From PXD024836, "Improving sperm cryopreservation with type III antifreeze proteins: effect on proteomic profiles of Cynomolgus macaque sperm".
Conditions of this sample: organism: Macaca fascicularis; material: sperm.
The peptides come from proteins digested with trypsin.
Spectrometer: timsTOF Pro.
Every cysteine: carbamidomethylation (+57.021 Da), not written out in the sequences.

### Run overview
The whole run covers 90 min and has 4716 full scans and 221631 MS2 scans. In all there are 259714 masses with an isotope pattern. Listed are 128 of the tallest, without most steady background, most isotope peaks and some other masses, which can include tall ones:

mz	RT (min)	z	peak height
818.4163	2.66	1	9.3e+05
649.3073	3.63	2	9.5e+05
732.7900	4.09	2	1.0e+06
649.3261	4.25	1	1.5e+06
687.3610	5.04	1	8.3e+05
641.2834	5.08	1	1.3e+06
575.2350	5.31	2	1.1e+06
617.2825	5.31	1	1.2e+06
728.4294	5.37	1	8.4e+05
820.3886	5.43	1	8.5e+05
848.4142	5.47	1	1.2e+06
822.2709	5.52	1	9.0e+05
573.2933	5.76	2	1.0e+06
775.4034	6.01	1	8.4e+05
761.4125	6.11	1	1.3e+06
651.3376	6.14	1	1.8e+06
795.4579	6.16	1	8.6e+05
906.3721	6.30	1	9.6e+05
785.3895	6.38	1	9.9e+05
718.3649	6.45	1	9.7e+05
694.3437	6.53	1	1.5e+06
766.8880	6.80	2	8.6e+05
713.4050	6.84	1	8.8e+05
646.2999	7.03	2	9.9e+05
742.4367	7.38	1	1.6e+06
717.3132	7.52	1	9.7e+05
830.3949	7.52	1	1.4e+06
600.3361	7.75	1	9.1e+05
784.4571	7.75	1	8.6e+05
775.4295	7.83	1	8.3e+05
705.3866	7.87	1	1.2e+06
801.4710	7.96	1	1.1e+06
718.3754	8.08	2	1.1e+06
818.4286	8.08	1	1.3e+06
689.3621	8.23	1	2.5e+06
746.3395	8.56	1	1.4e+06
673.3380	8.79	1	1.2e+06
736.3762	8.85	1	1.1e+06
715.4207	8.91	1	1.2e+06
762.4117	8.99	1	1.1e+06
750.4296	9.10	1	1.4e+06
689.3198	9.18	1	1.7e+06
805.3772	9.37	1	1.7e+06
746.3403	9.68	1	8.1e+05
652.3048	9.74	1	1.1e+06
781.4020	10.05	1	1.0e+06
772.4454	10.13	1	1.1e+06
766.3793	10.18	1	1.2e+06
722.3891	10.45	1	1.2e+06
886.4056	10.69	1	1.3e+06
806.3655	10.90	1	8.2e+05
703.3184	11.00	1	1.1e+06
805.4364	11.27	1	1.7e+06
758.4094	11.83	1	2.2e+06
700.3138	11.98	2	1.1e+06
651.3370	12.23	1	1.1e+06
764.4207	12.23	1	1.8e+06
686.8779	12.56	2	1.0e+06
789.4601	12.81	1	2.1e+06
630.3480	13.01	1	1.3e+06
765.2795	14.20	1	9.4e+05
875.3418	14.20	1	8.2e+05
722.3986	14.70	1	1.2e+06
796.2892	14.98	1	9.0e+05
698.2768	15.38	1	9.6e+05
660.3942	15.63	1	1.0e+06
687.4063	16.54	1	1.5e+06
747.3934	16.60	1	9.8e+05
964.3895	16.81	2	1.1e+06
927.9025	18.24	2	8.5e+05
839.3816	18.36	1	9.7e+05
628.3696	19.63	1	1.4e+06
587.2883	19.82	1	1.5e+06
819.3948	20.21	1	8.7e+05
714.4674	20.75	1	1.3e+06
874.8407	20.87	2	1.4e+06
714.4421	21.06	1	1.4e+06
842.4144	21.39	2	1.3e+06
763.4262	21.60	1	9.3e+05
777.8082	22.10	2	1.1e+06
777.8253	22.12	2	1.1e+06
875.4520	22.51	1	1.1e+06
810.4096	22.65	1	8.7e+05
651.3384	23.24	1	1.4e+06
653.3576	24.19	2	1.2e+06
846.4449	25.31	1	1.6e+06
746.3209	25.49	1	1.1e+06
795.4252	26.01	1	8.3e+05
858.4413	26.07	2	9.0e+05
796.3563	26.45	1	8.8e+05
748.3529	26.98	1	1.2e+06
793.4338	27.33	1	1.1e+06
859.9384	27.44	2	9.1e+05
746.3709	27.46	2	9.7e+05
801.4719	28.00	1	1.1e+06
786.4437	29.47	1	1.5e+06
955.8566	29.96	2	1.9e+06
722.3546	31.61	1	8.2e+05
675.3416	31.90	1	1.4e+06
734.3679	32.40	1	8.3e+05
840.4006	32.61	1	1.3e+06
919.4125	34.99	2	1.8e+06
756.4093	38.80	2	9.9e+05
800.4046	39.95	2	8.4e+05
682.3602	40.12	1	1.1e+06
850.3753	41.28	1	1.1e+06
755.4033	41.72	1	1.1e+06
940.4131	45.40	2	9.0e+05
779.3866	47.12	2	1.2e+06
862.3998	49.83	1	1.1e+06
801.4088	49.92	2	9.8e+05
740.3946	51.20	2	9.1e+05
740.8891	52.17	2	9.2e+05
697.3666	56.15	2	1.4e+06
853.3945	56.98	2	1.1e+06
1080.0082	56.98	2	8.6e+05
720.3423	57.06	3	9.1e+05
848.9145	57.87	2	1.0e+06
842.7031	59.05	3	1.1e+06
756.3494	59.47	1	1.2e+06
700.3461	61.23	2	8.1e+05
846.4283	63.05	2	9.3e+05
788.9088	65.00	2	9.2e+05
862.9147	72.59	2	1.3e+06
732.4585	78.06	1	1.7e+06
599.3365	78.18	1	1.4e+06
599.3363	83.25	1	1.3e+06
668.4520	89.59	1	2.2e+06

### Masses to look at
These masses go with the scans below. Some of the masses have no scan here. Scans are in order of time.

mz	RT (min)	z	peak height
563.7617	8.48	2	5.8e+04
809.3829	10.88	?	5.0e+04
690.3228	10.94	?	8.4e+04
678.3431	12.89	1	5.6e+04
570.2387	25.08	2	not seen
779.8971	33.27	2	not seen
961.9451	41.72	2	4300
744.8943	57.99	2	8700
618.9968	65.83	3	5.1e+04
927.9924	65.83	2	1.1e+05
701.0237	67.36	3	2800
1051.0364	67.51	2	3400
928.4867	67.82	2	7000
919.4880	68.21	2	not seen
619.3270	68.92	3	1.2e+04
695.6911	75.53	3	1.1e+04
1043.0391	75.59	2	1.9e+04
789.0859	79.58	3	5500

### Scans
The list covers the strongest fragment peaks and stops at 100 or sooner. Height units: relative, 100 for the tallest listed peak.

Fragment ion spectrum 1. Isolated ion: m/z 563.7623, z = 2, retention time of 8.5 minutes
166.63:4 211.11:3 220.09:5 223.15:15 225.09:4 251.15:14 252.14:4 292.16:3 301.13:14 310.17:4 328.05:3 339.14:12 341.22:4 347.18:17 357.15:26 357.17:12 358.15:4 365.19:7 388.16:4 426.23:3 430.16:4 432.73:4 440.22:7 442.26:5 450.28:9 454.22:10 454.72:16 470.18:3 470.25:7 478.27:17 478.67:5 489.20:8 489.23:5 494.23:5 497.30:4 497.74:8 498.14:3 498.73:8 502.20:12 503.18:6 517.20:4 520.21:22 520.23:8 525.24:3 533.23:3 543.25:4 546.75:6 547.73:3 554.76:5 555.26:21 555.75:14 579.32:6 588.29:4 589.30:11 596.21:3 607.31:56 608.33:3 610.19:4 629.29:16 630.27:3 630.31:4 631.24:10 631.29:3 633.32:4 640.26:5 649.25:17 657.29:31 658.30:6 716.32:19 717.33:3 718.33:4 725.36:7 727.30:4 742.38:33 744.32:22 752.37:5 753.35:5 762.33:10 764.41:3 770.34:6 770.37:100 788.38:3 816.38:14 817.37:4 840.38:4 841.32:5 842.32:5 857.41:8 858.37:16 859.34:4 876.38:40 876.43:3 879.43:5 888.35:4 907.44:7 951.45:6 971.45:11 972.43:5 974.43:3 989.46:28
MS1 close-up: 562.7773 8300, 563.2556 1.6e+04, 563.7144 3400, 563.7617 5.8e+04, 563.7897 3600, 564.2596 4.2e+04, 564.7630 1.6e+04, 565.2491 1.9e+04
Possible peptides:
1) HLNLEYHSN (99%)
Ion assignments:
ion	m/z
b6	770.37
b5	607.31
y7	876.38
a6	742.38
y8	989.46
y3	357.15
y4	520.21
y6-H2O	744.32
b4	478.27
b3-H2O	347.18
y5	649.25
y7-H2O	858.37
a2	223.15
int YH	301.13
b2	251.15
y4-H2O	502.20
y3-H2O	339.14
int NLE	357.17
b5-H2O	589.30
y8-H2O	971.45
y6	762.33
b7++	454.22
y5-H2O	631.24
a4	450.28
b8++	497.74
int NLEY	520.23
b7	907.44
b3	365.19
int LNLE	470.25
a5	579.32
y4-NH3	503.18
b6-H2O	752.37
y8-NH3	972.43
b6-NH3	753.35
precursor-H2O++	554.76
y2	220.09
a7	879.43
int LEYH	543.25
int HS	225.09
int EYHS	517.20
int YHS	388.16
y7-NH3	859.34
int LNL	341.22

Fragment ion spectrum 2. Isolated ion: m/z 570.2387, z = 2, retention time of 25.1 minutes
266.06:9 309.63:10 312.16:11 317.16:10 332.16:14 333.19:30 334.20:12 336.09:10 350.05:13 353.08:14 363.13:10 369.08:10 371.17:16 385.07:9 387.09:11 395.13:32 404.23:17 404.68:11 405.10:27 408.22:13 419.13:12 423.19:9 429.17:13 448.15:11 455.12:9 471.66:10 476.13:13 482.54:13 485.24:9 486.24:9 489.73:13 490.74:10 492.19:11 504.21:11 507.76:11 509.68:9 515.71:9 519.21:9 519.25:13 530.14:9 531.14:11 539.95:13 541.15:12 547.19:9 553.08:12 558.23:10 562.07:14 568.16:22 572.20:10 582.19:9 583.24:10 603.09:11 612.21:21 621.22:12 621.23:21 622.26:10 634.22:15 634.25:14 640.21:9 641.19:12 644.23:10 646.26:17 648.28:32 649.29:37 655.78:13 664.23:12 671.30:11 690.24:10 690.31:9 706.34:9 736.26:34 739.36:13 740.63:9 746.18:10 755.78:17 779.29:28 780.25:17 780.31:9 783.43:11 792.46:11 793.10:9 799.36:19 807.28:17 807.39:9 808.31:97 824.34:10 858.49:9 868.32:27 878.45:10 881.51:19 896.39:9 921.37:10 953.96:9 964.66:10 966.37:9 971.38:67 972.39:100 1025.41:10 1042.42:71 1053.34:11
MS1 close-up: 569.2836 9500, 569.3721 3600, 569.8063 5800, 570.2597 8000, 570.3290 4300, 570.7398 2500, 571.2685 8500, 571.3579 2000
Possible peptides:
1) PAYCEDAWK (99%)
Ion assignments:
ion	m/z
y6	808.31
y8	1042.42
y7	971.38
b6	736.26
int AYC	395.13
y5	648.28
y2	333.19
int CED	405.10
b5	621.23
y3	404.23
b7	807.28
b3	332.16
y4	519.25
y6++	404.68
b4	492.19
y8-NH3	1025.41

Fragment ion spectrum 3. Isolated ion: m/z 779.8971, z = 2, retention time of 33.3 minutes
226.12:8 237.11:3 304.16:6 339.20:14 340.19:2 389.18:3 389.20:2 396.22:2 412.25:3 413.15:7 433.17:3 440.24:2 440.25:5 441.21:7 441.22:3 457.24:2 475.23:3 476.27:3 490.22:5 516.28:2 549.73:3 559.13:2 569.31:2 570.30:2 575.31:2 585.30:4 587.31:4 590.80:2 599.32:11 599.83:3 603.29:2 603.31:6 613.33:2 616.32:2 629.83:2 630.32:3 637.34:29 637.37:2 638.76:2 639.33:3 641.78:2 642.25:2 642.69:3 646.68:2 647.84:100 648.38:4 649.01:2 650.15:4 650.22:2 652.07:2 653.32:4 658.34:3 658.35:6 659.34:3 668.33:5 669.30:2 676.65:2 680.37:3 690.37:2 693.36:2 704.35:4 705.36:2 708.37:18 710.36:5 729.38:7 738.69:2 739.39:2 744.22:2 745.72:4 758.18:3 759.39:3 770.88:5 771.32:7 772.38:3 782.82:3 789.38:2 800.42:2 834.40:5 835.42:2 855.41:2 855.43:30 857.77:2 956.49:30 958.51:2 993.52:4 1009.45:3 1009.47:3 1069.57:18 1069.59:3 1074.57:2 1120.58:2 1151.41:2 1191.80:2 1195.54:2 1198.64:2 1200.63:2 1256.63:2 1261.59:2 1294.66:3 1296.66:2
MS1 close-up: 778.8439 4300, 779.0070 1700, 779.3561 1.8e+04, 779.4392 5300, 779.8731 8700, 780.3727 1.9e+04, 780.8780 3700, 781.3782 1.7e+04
Possible peptides:
1) TYPQLTFAPVHER (99%)
Ion assignments:
ion	m/z
y11++	647.84
y8	956.49
y7	855.43
y5	637.34
y6	708.37
int PQL	339.20
y10++	599.32
int PQ	226.12
y12++	729.38
int PQLTFA	658.35
b5	603.31
y2	304.16
b4	490.22
precursor-H2O++	770.88
int PQLT	440.25
b7-NH3	834.40
b6	704.35
b5-H2O	585.30
int PQLTF	587.31
y9	1069.59
y11	1294.66
y3	441.22
int YPQ	389.18
y11-NH3++	639.33
y10-NH3++	590.80
y6-H2O	690.37

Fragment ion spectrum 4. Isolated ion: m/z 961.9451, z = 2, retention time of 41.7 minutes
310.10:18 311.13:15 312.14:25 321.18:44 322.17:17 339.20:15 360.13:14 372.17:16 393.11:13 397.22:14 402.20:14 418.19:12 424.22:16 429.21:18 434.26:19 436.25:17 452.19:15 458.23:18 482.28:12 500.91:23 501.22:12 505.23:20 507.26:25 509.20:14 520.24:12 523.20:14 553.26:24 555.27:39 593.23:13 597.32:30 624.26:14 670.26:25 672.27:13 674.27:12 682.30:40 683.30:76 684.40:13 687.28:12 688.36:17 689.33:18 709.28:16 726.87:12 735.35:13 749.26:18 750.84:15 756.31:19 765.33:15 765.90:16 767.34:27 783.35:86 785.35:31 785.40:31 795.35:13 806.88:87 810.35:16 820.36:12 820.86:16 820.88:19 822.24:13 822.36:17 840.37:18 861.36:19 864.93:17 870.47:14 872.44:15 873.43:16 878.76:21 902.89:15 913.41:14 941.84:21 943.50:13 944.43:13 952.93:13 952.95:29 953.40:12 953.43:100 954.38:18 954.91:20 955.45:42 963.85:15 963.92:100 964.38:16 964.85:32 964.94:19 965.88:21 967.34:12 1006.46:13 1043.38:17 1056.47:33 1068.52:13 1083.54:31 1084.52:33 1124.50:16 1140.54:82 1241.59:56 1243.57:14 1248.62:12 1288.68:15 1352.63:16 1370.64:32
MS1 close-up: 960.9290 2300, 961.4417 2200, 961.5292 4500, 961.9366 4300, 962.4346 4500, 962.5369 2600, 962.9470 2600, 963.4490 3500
Possible peptides:
1) YFLEETGPNSTSYLSSK (99%)
Ion assignments:
ion	m/z
precursor-NH3++	953.43
y15++	806.88
b6	783.35
y11	1140.54
y12	1241.59
y3	321.18
b5	682.30
y13	1370.64
y7	785.40
y10	1083.54
y5	597.32
precursor-H2O++	952.95
b4	553.26
y4	434.26
b7	840.37
b7-H2O	822.36
y13-H2O	1352.63
b3	424.22
b2	311.13
y8	872.44
b6-H2O	765.33
int EET	360.13

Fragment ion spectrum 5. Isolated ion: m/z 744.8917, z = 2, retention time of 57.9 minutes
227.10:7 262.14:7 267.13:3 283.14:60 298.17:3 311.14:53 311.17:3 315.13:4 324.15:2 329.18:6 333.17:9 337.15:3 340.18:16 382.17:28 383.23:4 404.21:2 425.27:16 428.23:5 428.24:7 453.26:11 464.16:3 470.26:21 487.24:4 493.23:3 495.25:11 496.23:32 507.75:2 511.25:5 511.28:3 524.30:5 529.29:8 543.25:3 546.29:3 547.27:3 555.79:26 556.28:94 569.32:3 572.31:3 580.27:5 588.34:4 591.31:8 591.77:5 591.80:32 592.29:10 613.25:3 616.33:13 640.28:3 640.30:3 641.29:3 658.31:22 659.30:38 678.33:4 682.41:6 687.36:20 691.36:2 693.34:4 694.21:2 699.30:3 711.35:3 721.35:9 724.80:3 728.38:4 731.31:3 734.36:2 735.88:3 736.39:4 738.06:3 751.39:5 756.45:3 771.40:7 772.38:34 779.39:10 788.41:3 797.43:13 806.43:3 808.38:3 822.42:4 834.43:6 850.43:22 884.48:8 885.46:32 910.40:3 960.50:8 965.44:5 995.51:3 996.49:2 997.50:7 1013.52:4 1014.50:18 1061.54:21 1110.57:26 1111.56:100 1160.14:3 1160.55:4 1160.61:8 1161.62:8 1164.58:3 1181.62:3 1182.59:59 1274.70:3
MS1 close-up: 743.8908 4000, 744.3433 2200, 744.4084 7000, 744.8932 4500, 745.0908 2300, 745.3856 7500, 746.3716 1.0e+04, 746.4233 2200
Possible peptides:
1) NTLVTYDLVPEPK (90%)
Ion assignments:
ion	m/z
y9	1061.54
y4	470.26
y7	797.43
y8	960.50
b5	529.29
y10	1160.61
b4	428.24
y6	682.41
b3	329.18
b5-H2O	511.28
b3-H2O	311.17
y5	569.32
precursor-H2O++	735.88

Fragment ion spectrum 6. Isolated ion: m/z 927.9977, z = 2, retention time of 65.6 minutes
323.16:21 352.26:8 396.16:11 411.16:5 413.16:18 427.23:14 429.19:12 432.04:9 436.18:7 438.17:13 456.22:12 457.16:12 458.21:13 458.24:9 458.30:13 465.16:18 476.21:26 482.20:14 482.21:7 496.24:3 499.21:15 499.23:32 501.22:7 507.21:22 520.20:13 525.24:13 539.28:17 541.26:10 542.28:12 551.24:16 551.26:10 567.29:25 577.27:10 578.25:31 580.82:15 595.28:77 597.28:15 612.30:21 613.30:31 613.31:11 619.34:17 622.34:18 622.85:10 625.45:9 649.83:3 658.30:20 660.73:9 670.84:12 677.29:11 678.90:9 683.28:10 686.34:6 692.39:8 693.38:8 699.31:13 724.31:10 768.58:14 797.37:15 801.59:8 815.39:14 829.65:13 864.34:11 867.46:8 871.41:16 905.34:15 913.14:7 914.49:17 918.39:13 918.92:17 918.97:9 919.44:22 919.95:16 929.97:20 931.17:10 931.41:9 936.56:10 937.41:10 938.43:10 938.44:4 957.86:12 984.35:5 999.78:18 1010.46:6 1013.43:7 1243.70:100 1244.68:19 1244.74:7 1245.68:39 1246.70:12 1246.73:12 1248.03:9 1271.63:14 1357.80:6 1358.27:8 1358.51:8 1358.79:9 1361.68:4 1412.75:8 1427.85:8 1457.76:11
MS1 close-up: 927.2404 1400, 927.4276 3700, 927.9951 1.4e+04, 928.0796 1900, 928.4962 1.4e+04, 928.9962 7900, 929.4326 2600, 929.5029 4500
Possible peptides:
1) AANNGALPPDLSYIVLAR (60%)
Ion assignments:
ion	m/z
y11	1243.70
b7-NH3	595.28
b6	499.23
b7	612.30
b6-NH3	482.20
y4	458.30
y12++	678.90
y13	1427.85
b5-NH3	411.16

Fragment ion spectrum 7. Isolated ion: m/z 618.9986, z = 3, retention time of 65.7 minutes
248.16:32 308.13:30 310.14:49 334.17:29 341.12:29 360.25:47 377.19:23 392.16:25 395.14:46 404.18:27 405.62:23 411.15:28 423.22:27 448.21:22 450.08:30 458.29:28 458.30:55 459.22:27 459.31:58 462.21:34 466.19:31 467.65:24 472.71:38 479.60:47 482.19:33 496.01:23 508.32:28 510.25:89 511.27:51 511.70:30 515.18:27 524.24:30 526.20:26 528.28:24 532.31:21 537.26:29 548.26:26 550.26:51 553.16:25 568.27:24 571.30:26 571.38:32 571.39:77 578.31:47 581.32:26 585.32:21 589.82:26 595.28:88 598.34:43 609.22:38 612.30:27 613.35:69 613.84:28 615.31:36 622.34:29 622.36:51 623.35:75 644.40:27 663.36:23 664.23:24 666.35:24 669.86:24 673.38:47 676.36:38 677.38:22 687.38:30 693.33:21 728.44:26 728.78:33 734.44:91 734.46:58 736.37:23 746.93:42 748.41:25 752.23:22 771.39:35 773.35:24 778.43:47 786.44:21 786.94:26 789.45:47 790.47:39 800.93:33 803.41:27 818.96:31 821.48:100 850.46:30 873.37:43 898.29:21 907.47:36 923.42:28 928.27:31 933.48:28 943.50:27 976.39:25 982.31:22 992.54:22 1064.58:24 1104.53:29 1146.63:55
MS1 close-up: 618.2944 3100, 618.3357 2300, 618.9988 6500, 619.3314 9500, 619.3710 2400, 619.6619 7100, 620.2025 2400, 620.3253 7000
Possible peptides:
1) AANNGALPPDLSYIVLAR (90%)
Ion assignments:
ion	m/z
y7	821.48
b7-NH3	595.28
y5	571.39
y11-H2O++	613.35
y6	734.46
y4	458.30
y10	1146.63
y11++	622.36
b6-NH3	482.19
b12-NH3	1104.53
b5-NH3	411.15
y11-NH3++	613.84
b7	612.30

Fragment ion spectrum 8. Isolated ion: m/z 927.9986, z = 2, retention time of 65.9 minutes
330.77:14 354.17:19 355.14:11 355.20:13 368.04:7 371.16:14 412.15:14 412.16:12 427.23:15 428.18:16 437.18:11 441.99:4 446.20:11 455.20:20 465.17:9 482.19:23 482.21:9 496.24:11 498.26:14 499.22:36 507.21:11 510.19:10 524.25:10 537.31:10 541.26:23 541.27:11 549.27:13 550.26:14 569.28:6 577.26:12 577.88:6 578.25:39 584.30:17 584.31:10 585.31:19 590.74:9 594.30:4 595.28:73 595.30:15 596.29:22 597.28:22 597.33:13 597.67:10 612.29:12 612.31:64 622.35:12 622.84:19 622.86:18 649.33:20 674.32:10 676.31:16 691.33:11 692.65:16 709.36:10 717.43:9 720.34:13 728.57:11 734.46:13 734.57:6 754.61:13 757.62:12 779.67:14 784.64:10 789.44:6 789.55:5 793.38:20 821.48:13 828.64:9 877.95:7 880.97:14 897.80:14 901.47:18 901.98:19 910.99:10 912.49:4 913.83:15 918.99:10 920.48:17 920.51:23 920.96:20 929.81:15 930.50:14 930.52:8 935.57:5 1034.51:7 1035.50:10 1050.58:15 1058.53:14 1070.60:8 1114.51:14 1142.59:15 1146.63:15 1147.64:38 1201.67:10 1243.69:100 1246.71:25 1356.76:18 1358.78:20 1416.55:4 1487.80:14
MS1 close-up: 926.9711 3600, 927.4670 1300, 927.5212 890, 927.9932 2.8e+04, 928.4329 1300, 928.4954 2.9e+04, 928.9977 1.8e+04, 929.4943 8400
Same neutral mass as scan 7, at another charge and at about the same time. Shared peaks include that scan's b7, y6, y7, y10 and y11++.
Possible peptides:
1) AANNGALPPDLSYIVLAR (90%)
Ion assignments:
ion	m/z
y11	1243.69
b7-NH3	595.28
b7	612.31
b6	499.22
y12	1356.76
b5	428.18
y10	1146.63
b4	371.16
y7	821.48
y6	734.46
y11++	622.35
a7	584.31
precursor-H2O++	918.99
b8	709.36
b6-NH3	482.21
y6-NH3	717.43
b11	1034.51
b7-H2O	594.30

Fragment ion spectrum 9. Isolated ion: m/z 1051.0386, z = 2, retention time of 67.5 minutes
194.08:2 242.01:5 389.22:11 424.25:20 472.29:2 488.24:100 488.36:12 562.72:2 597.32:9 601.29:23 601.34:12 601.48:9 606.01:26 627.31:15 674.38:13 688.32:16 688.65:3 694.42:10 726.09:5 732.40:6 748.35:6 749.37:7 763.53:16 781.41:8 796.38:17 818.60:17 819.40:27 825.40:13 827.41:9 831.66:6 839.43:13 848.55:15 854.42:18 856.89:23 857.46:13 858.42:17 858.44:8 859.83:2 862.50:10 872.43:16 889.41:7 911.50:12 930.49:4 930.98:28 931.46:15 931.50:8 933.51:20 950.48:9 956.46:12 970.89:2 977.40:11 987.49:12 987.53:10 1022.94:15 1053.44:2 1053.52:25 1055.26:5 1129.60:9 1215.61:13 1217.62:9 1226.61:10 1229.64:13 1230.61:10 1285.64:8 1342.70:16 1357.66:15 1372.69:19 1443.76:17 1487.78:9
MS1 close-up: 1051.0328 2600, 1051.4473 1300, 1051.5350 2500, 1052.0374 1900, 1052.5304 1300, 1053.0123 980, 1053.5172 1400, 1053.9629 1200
Possible peptides:
1) AGIFPGDTILETGEVIPPM(+15.99)K (90%)
Ion assignments:
ion	m/z
y4-CH4SO	424.25
y13	1443.76
y12	1342.70
y11	1229.64
b12	1215.61
y5	601.34
b4	389.22
y9	987.53
y17++	930.49

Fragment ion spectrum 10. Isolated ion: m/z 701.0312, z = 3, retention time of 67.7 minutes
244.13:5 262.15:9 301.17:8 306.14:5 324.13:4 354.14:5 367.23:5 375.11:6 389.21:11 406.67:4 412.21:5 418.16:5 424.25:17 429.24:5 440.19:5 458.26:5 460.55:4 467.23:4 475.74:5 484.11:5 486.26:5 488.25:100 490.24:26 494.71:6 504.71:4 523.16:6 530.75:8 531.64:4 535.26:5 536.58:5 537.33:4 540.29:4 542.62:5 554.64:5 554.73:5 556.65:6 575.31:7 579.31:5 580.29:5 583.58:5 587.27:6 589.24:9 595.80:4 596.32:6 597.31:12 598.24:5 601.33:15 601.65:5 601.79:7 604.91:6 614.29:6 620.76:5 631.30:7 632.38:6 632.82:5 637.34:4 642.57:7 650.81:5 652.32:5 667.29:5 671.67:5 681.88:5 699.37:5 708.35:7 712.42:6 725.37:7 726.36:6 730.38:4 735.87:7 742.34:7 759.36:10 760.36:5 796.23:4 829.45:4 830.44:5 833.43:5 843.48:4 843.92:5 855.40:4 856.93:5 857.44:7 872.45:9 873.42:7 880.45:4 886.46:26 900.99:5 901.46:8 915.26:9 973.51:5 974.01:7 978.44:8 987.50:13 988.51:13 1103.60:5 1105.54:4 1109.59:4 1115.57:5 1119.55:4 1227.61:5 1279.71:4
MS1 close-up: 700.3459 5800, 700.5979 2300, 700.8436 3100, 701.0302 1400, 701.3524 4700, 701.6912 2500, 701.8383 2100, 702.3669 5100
Possible peptides:
1) AGIFPGDTILETGEVIPPM(+15.99)K (90%)
Ion assignments:
ion	m/z
y4	488.25
y8	886.46
y4-CH4SO	424.25
y5	601.33
y9 iso1	988.51
y9	987.50
int PGDTIL	597.31
b4	389.21
b8	759.36
b9	872.45
y5++	301.17
y16++ iso1	857.44
y16++	856.93
b5	486.26
y7	829.45

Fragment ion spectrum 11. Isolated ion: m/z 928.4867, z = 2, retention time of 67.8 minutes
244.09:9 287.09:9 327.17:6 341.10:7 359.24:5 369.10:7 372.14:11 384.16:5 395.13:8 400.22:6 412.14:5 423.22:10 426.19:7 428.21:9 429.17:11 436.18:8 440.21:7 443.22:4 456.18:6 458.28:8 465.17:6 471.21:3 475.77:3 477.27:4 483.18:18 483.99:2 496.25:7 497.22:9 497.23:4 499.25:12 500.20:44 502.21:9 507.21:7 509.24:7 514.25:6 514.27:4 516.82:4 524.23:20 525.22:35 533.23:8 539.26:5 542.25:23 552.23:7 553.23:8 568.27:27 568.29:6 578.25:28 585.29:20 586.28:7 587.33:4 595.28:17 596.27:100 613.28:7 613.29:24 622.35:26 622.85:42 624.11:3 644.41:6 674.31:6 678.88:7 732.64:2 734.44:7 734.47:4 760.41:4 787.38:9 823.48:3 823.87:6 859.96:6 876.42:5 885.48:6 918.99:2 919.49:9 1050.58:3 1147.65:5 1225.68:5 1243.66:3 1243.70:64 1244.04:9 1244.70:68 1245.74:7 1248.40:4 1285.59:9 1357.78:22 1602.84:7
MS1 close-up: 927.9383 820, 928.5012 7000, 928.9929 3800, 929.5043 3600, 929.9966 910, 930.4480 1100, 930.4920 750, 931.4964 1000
Relative to scan 8, the neutral mass is about 0.98 Da heavier. Shared peaks include scan 8's y11 and y11++. Shifted by that mass: scan 8's b4 to 372.14, b5 to 429.17, b6 to 500.20, b7 to 613.29.
Possible peptides:
1) AANN(+0.98)GALPPDLSYIVLAR (55%)
2) AAN(+0.98)NGALPPDLSYIVLAR (25%)
The peaks do not settle the modification site.
Ion assignments for the leading candidate:
ion	m/z
b7-NH3	596.27
y11 iso1	1244.70
y11	1243.70
b6	500.20
y11++	622.35
b7	613.29
a7	585.29
b6-NH3	483.18
b7-H2O	595.28
b5	429.17
b4	372.14
int LPPD	423.22
b13	1285.59
precursor-H2O++	919.49
int N(+0.98)GA	244.09
y6	734.44
y12++	678.88
y11-H2O	1225.68
y3	359.24
b5-NH3	412.14
int LSYI	477.27

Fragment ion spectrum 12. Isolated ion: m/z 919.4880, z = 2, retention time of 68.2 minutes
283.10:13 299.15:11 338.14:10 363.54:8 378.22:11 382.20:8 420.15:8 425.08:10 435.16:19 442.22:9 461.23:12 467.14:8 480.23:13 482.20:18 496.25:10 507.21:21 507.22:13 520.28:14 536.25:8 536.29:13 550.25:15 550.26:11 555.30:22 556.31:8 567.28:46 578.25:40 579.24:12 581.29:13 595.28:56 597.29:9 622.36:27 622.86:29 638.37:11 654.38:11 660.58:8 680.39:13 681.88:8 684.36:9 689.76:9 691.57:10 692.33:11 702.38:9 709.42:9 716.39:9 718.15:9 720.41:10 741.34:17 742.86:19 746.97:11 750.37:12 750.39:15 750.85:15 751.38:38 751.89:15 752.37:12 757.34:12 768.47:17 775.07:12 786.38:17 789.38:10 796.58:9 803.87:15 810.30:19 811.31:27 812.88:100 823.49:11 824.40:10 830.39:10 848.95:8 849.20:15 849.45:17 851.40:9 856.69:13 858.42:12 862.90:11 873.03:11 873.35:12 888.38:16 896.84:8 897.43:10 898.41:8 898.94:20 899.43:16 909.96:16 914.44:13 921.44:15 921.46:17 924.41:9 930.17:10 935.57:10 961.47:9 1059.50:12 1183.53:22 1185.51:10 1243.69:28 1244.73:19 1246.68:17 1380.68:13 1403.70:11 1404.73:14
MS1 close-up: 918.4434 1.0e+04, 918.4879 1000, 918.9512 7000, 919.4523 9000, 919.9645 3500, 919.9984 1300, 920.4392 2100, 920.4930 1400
Possible peptides: no confident match

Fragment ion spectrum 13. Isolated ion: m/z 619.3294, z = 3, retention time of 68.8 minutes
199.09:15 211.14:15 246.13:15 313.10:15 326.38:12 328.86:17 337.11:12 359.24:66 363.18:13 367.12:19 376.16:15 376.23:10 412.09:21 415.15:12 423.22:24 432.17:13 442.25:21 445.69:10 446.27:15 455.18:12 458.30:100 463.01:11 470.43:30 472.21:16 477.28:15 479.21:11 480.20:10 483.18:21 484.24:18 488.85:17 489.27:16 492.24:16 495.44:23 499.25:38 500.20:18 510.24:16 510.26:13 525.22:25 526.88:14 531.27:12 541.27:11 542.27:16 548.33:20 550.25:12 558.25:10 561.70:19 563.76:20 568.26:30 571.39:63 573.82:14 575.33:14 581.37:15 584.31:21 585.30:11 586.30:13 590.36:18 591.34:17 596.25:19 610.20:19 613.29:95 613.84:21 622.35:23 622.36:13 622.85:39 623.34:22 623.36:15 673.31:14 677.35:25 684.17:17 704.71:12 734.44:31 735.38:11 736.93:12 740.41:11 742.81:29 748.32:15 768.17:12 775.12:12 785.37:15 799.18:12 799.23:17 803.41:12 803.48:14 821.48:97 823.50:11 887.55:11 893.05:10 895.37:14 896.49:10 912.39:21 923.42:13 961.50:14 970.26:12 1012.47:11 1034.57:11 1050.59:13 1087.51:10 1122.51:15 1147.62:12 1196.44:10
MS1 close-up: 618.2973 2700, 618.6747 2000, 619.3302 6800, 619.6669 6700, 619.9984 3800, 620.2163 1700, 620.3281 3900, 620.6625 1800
Against scan 8, the neutral mass is about 0.98 Da heavier. The peaks in common include scan 8's y7 and y11++. Shifted by that mass: that scan's b6 to 500.20, b7 to 613.29.
Possible peptides:
1) AANN(+0.98)GALPPDLSYIVLAR (75%)
2) AAN(+0.98)NGALPPDLSYIVLAR (15%)
The peaks do not settle the modification site.
Ion assignments for the leading candidate:
ion	m/z
y4	458.30
y7	821.48
b7	613.29
y3	359.24
y5	571.39
y6	734.44
int LPPD	423.22
y11-NH3++	613.84
b6-NH3	483.18
b7-NH3	596.25
b6	500.20
y10++	573.82
int PPDLSY	673.31
y7-H2O	803.48
y11++	622.36
a7	585.30
int DLSY	479.21

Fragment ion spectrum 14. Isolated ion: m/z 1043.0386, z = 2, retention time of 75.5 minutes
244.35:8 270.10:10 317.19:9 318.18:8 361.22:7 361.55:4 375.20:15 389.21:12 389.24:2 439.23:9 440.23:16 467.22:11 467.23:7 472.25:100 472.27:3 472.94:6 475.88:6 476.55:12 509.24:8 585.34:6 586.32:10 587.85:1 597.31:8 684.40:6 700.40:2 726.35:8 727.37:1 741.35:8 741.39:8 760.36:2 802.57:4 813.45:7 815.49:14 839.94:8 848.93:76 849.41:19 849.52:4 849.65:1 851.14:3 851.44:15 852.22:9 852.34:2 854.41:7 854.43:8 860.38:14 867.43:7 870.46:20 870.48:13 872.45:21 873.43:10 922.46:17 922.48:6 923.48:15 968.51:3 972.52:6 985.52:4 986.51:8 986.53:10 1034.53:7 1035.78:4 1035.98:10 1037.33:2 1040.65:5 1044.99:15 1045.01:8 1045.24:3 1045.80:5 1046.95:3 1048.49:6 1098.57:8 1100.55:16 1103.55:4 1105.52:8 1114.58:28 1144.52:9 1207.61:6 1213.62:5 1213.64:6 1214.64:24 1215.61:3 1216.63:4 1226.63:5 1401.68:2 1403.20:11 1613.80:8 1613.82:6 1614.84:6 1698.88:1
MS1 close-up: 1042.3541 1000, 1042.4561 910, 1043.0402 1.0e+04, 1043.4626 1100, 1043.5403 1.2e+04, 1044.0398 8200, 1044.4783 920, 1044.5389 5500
Relative to scan 9, this peptide measures about 16.00 Da lighter. Shared peaks include that scan's b4 and b12. Shifted by that mass, divided by the ion's charge: that scan's y5 to 585.34, y11 to 1213.64, y17++ to 922.48.
Possible peptides:
1) AGIFPGDTILETGEVIPPMK (99%)
Ion assignments:
ion	m/z
y4	472.25
y16++	848.93
b11	1114.58
b9	872.45
y10	1100.55
y3	375.20
y8	870.48
b4	389.21
int PGD	270.10
int IPPM	439.23
y16-H2O++	839.94
b9-H2O	854.43
b8-H2O	741.35
precursor-NH3++	1034.53
y7	813.45
a4	361.22
y17++	922.48
y11	1213.64
y5	585.34
y6	684.40
b16	1613.82
b10	985.52
b12	1215.61
b14	1401.68

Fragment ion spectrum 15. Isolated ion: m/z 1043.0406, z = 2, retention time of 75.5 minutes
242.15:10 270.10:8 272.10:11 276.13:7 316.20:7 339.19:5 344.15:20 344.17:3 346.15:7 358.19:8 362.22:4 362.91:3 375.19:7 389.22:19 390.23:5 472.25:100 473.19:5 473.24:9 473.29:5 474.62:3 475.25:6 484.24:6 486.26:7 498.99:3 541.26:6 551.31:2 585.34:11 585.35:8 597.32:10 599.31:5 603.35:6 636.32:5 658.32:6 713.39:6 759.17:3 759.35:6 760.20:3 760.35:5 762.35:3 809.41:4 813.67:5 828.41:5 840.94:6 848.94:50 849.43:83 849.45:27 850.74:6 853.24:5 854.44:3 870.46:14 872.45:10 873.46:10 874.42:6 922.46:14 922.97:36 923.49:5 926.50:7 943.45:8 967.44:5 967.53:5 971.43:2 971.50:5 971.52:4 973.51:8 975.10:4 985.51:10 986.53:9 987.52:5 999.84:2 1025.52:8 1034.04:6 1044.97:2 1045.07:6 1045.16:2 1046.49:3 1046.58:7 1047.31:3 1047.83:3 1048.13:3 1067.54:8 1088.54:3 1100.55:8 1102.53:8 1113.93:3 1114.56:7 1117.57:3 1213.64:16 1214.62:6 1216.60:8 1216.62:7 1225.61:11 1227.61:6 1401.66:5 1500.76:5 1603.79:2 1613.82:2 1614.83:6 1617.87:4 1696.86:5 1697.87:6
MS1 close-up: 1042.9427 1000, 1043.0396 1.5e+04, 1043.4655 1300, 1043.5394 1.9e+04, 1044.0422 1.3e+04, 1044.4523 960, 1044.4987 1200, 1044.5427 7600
The same precursor as scan 14 and at about the same time. The peaks in common include that scan's b16, y4, y5, y8, y10, y11, y16++ and y17++.
Possible peptides:
1) AGIFPGDTILETGEVIPPMK (99%)
Ion assignments:
ion	m/z
y4	472.25
y16++ iso1	849.43
y16++	848.94
b4	389.22
y11	1213.64
y17++	922.46
y8	870.46
y5	585.34
b9 iso1	873.46
b3	242.15
b10	985.51
int PGDTIL	597.32
b9	872.45
y10	1100.55
int PGD	270.10
b5	486.26
b11	1114.56
b7	658.32
y16 iso1	1697.87
int PGDTI	484.24
b8	759.35
precursor-H2O++	1034.04
b10-H2O	967.53
b14	1401.66
y16	1696.86
b15	1500.76
y9	971.52
b9-H2O	854.44
b16	1613.82

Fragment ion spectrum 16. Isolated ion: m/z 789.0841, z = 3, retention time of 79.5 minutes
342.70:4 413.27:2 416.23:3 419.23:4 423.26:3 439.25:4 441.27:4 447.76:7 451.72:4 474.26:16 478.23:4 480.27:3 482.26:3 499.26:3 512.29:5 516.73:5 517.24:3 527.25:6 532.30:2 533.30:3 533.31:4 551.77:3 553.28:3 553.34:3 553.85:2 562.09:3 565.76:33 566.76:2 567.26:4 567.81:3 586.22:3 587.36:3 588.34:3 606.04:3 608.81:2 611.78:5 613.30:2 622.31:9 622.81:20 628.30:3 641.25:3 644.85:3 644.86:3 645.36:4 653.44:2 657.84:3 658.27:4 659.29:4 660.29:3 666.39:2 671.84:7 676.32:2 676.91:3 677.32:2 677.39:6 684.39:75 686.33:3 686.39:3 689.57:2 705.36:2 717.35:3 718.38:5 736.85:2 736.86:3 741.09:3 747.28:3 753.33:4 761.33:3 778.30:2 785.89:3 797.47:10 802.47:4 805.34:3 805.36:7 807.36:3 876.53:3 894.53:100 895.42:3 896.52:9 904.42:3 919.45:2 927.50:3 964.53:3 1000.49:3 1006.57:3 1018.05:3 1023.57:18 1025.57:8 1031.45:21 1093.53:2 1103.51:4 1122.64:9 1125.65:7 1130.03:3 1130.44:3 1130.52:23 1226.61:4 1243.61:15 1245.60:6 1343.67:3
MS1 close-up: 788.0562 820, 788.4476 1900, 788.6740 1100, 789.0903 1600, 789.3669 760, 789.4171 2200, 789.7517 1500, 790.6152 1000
Possible peptides:
1) EIHFMFPEVIVEPIPIGQAAK (98%)
Ion assignments:
ion	m/z
y9	894.53
y7	684.39
b9++	565.76
b9	1130.52
b8	1031.45
y10	1023.57
y5	474.26
b10	1243.61
y8	797.47
y11	1122.64
b10++	622.31
b11++	671.84
b6	805.36
y9++	447.76
b4	527.25
y10++	512.29
y7++	342.70
int EVIV	441.27
a4	499.26
y6	587.36
b10-H2O++	613.30

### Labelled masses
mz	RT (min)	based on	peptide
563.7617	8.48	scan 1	HLNLEYHSN
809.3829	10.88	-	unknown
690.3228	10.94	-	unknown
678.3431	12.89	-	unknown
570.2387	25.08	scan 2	PAYCEDAWK
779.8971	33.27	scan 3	TYPQLTFAPVHER
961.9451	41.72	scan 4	YFLEETGPNSTSYLSSK
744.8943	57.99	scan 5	NTLVTYDLVPEPK
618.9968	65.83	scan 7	AANNGALPPDLSYIVLAR
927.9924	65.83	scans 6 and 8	AANNGALPPDLSYIVLAR
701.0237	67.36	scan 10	AGIFPGDTILETGEVIPPM(+15.99)K
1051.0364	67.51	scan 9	AGIFPGDTILETGEVIPPM(+15.99)K
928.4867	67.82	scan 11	AANN(+0.98)GALPPDLSYIVLAR (uncertain)
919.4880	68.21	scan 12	unknown
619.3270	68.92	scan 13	AANN(+0.98)GALPPDLSYIVLAR (site uncertain)
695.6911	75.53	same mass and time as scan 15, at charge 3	AGIFPGDTILETGEVIPPMK
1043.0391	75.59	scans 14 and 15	AGIFPGDTILETGEVIPPMK
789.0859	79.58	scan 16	EIHFMFPEVIVEPIPIGQAAK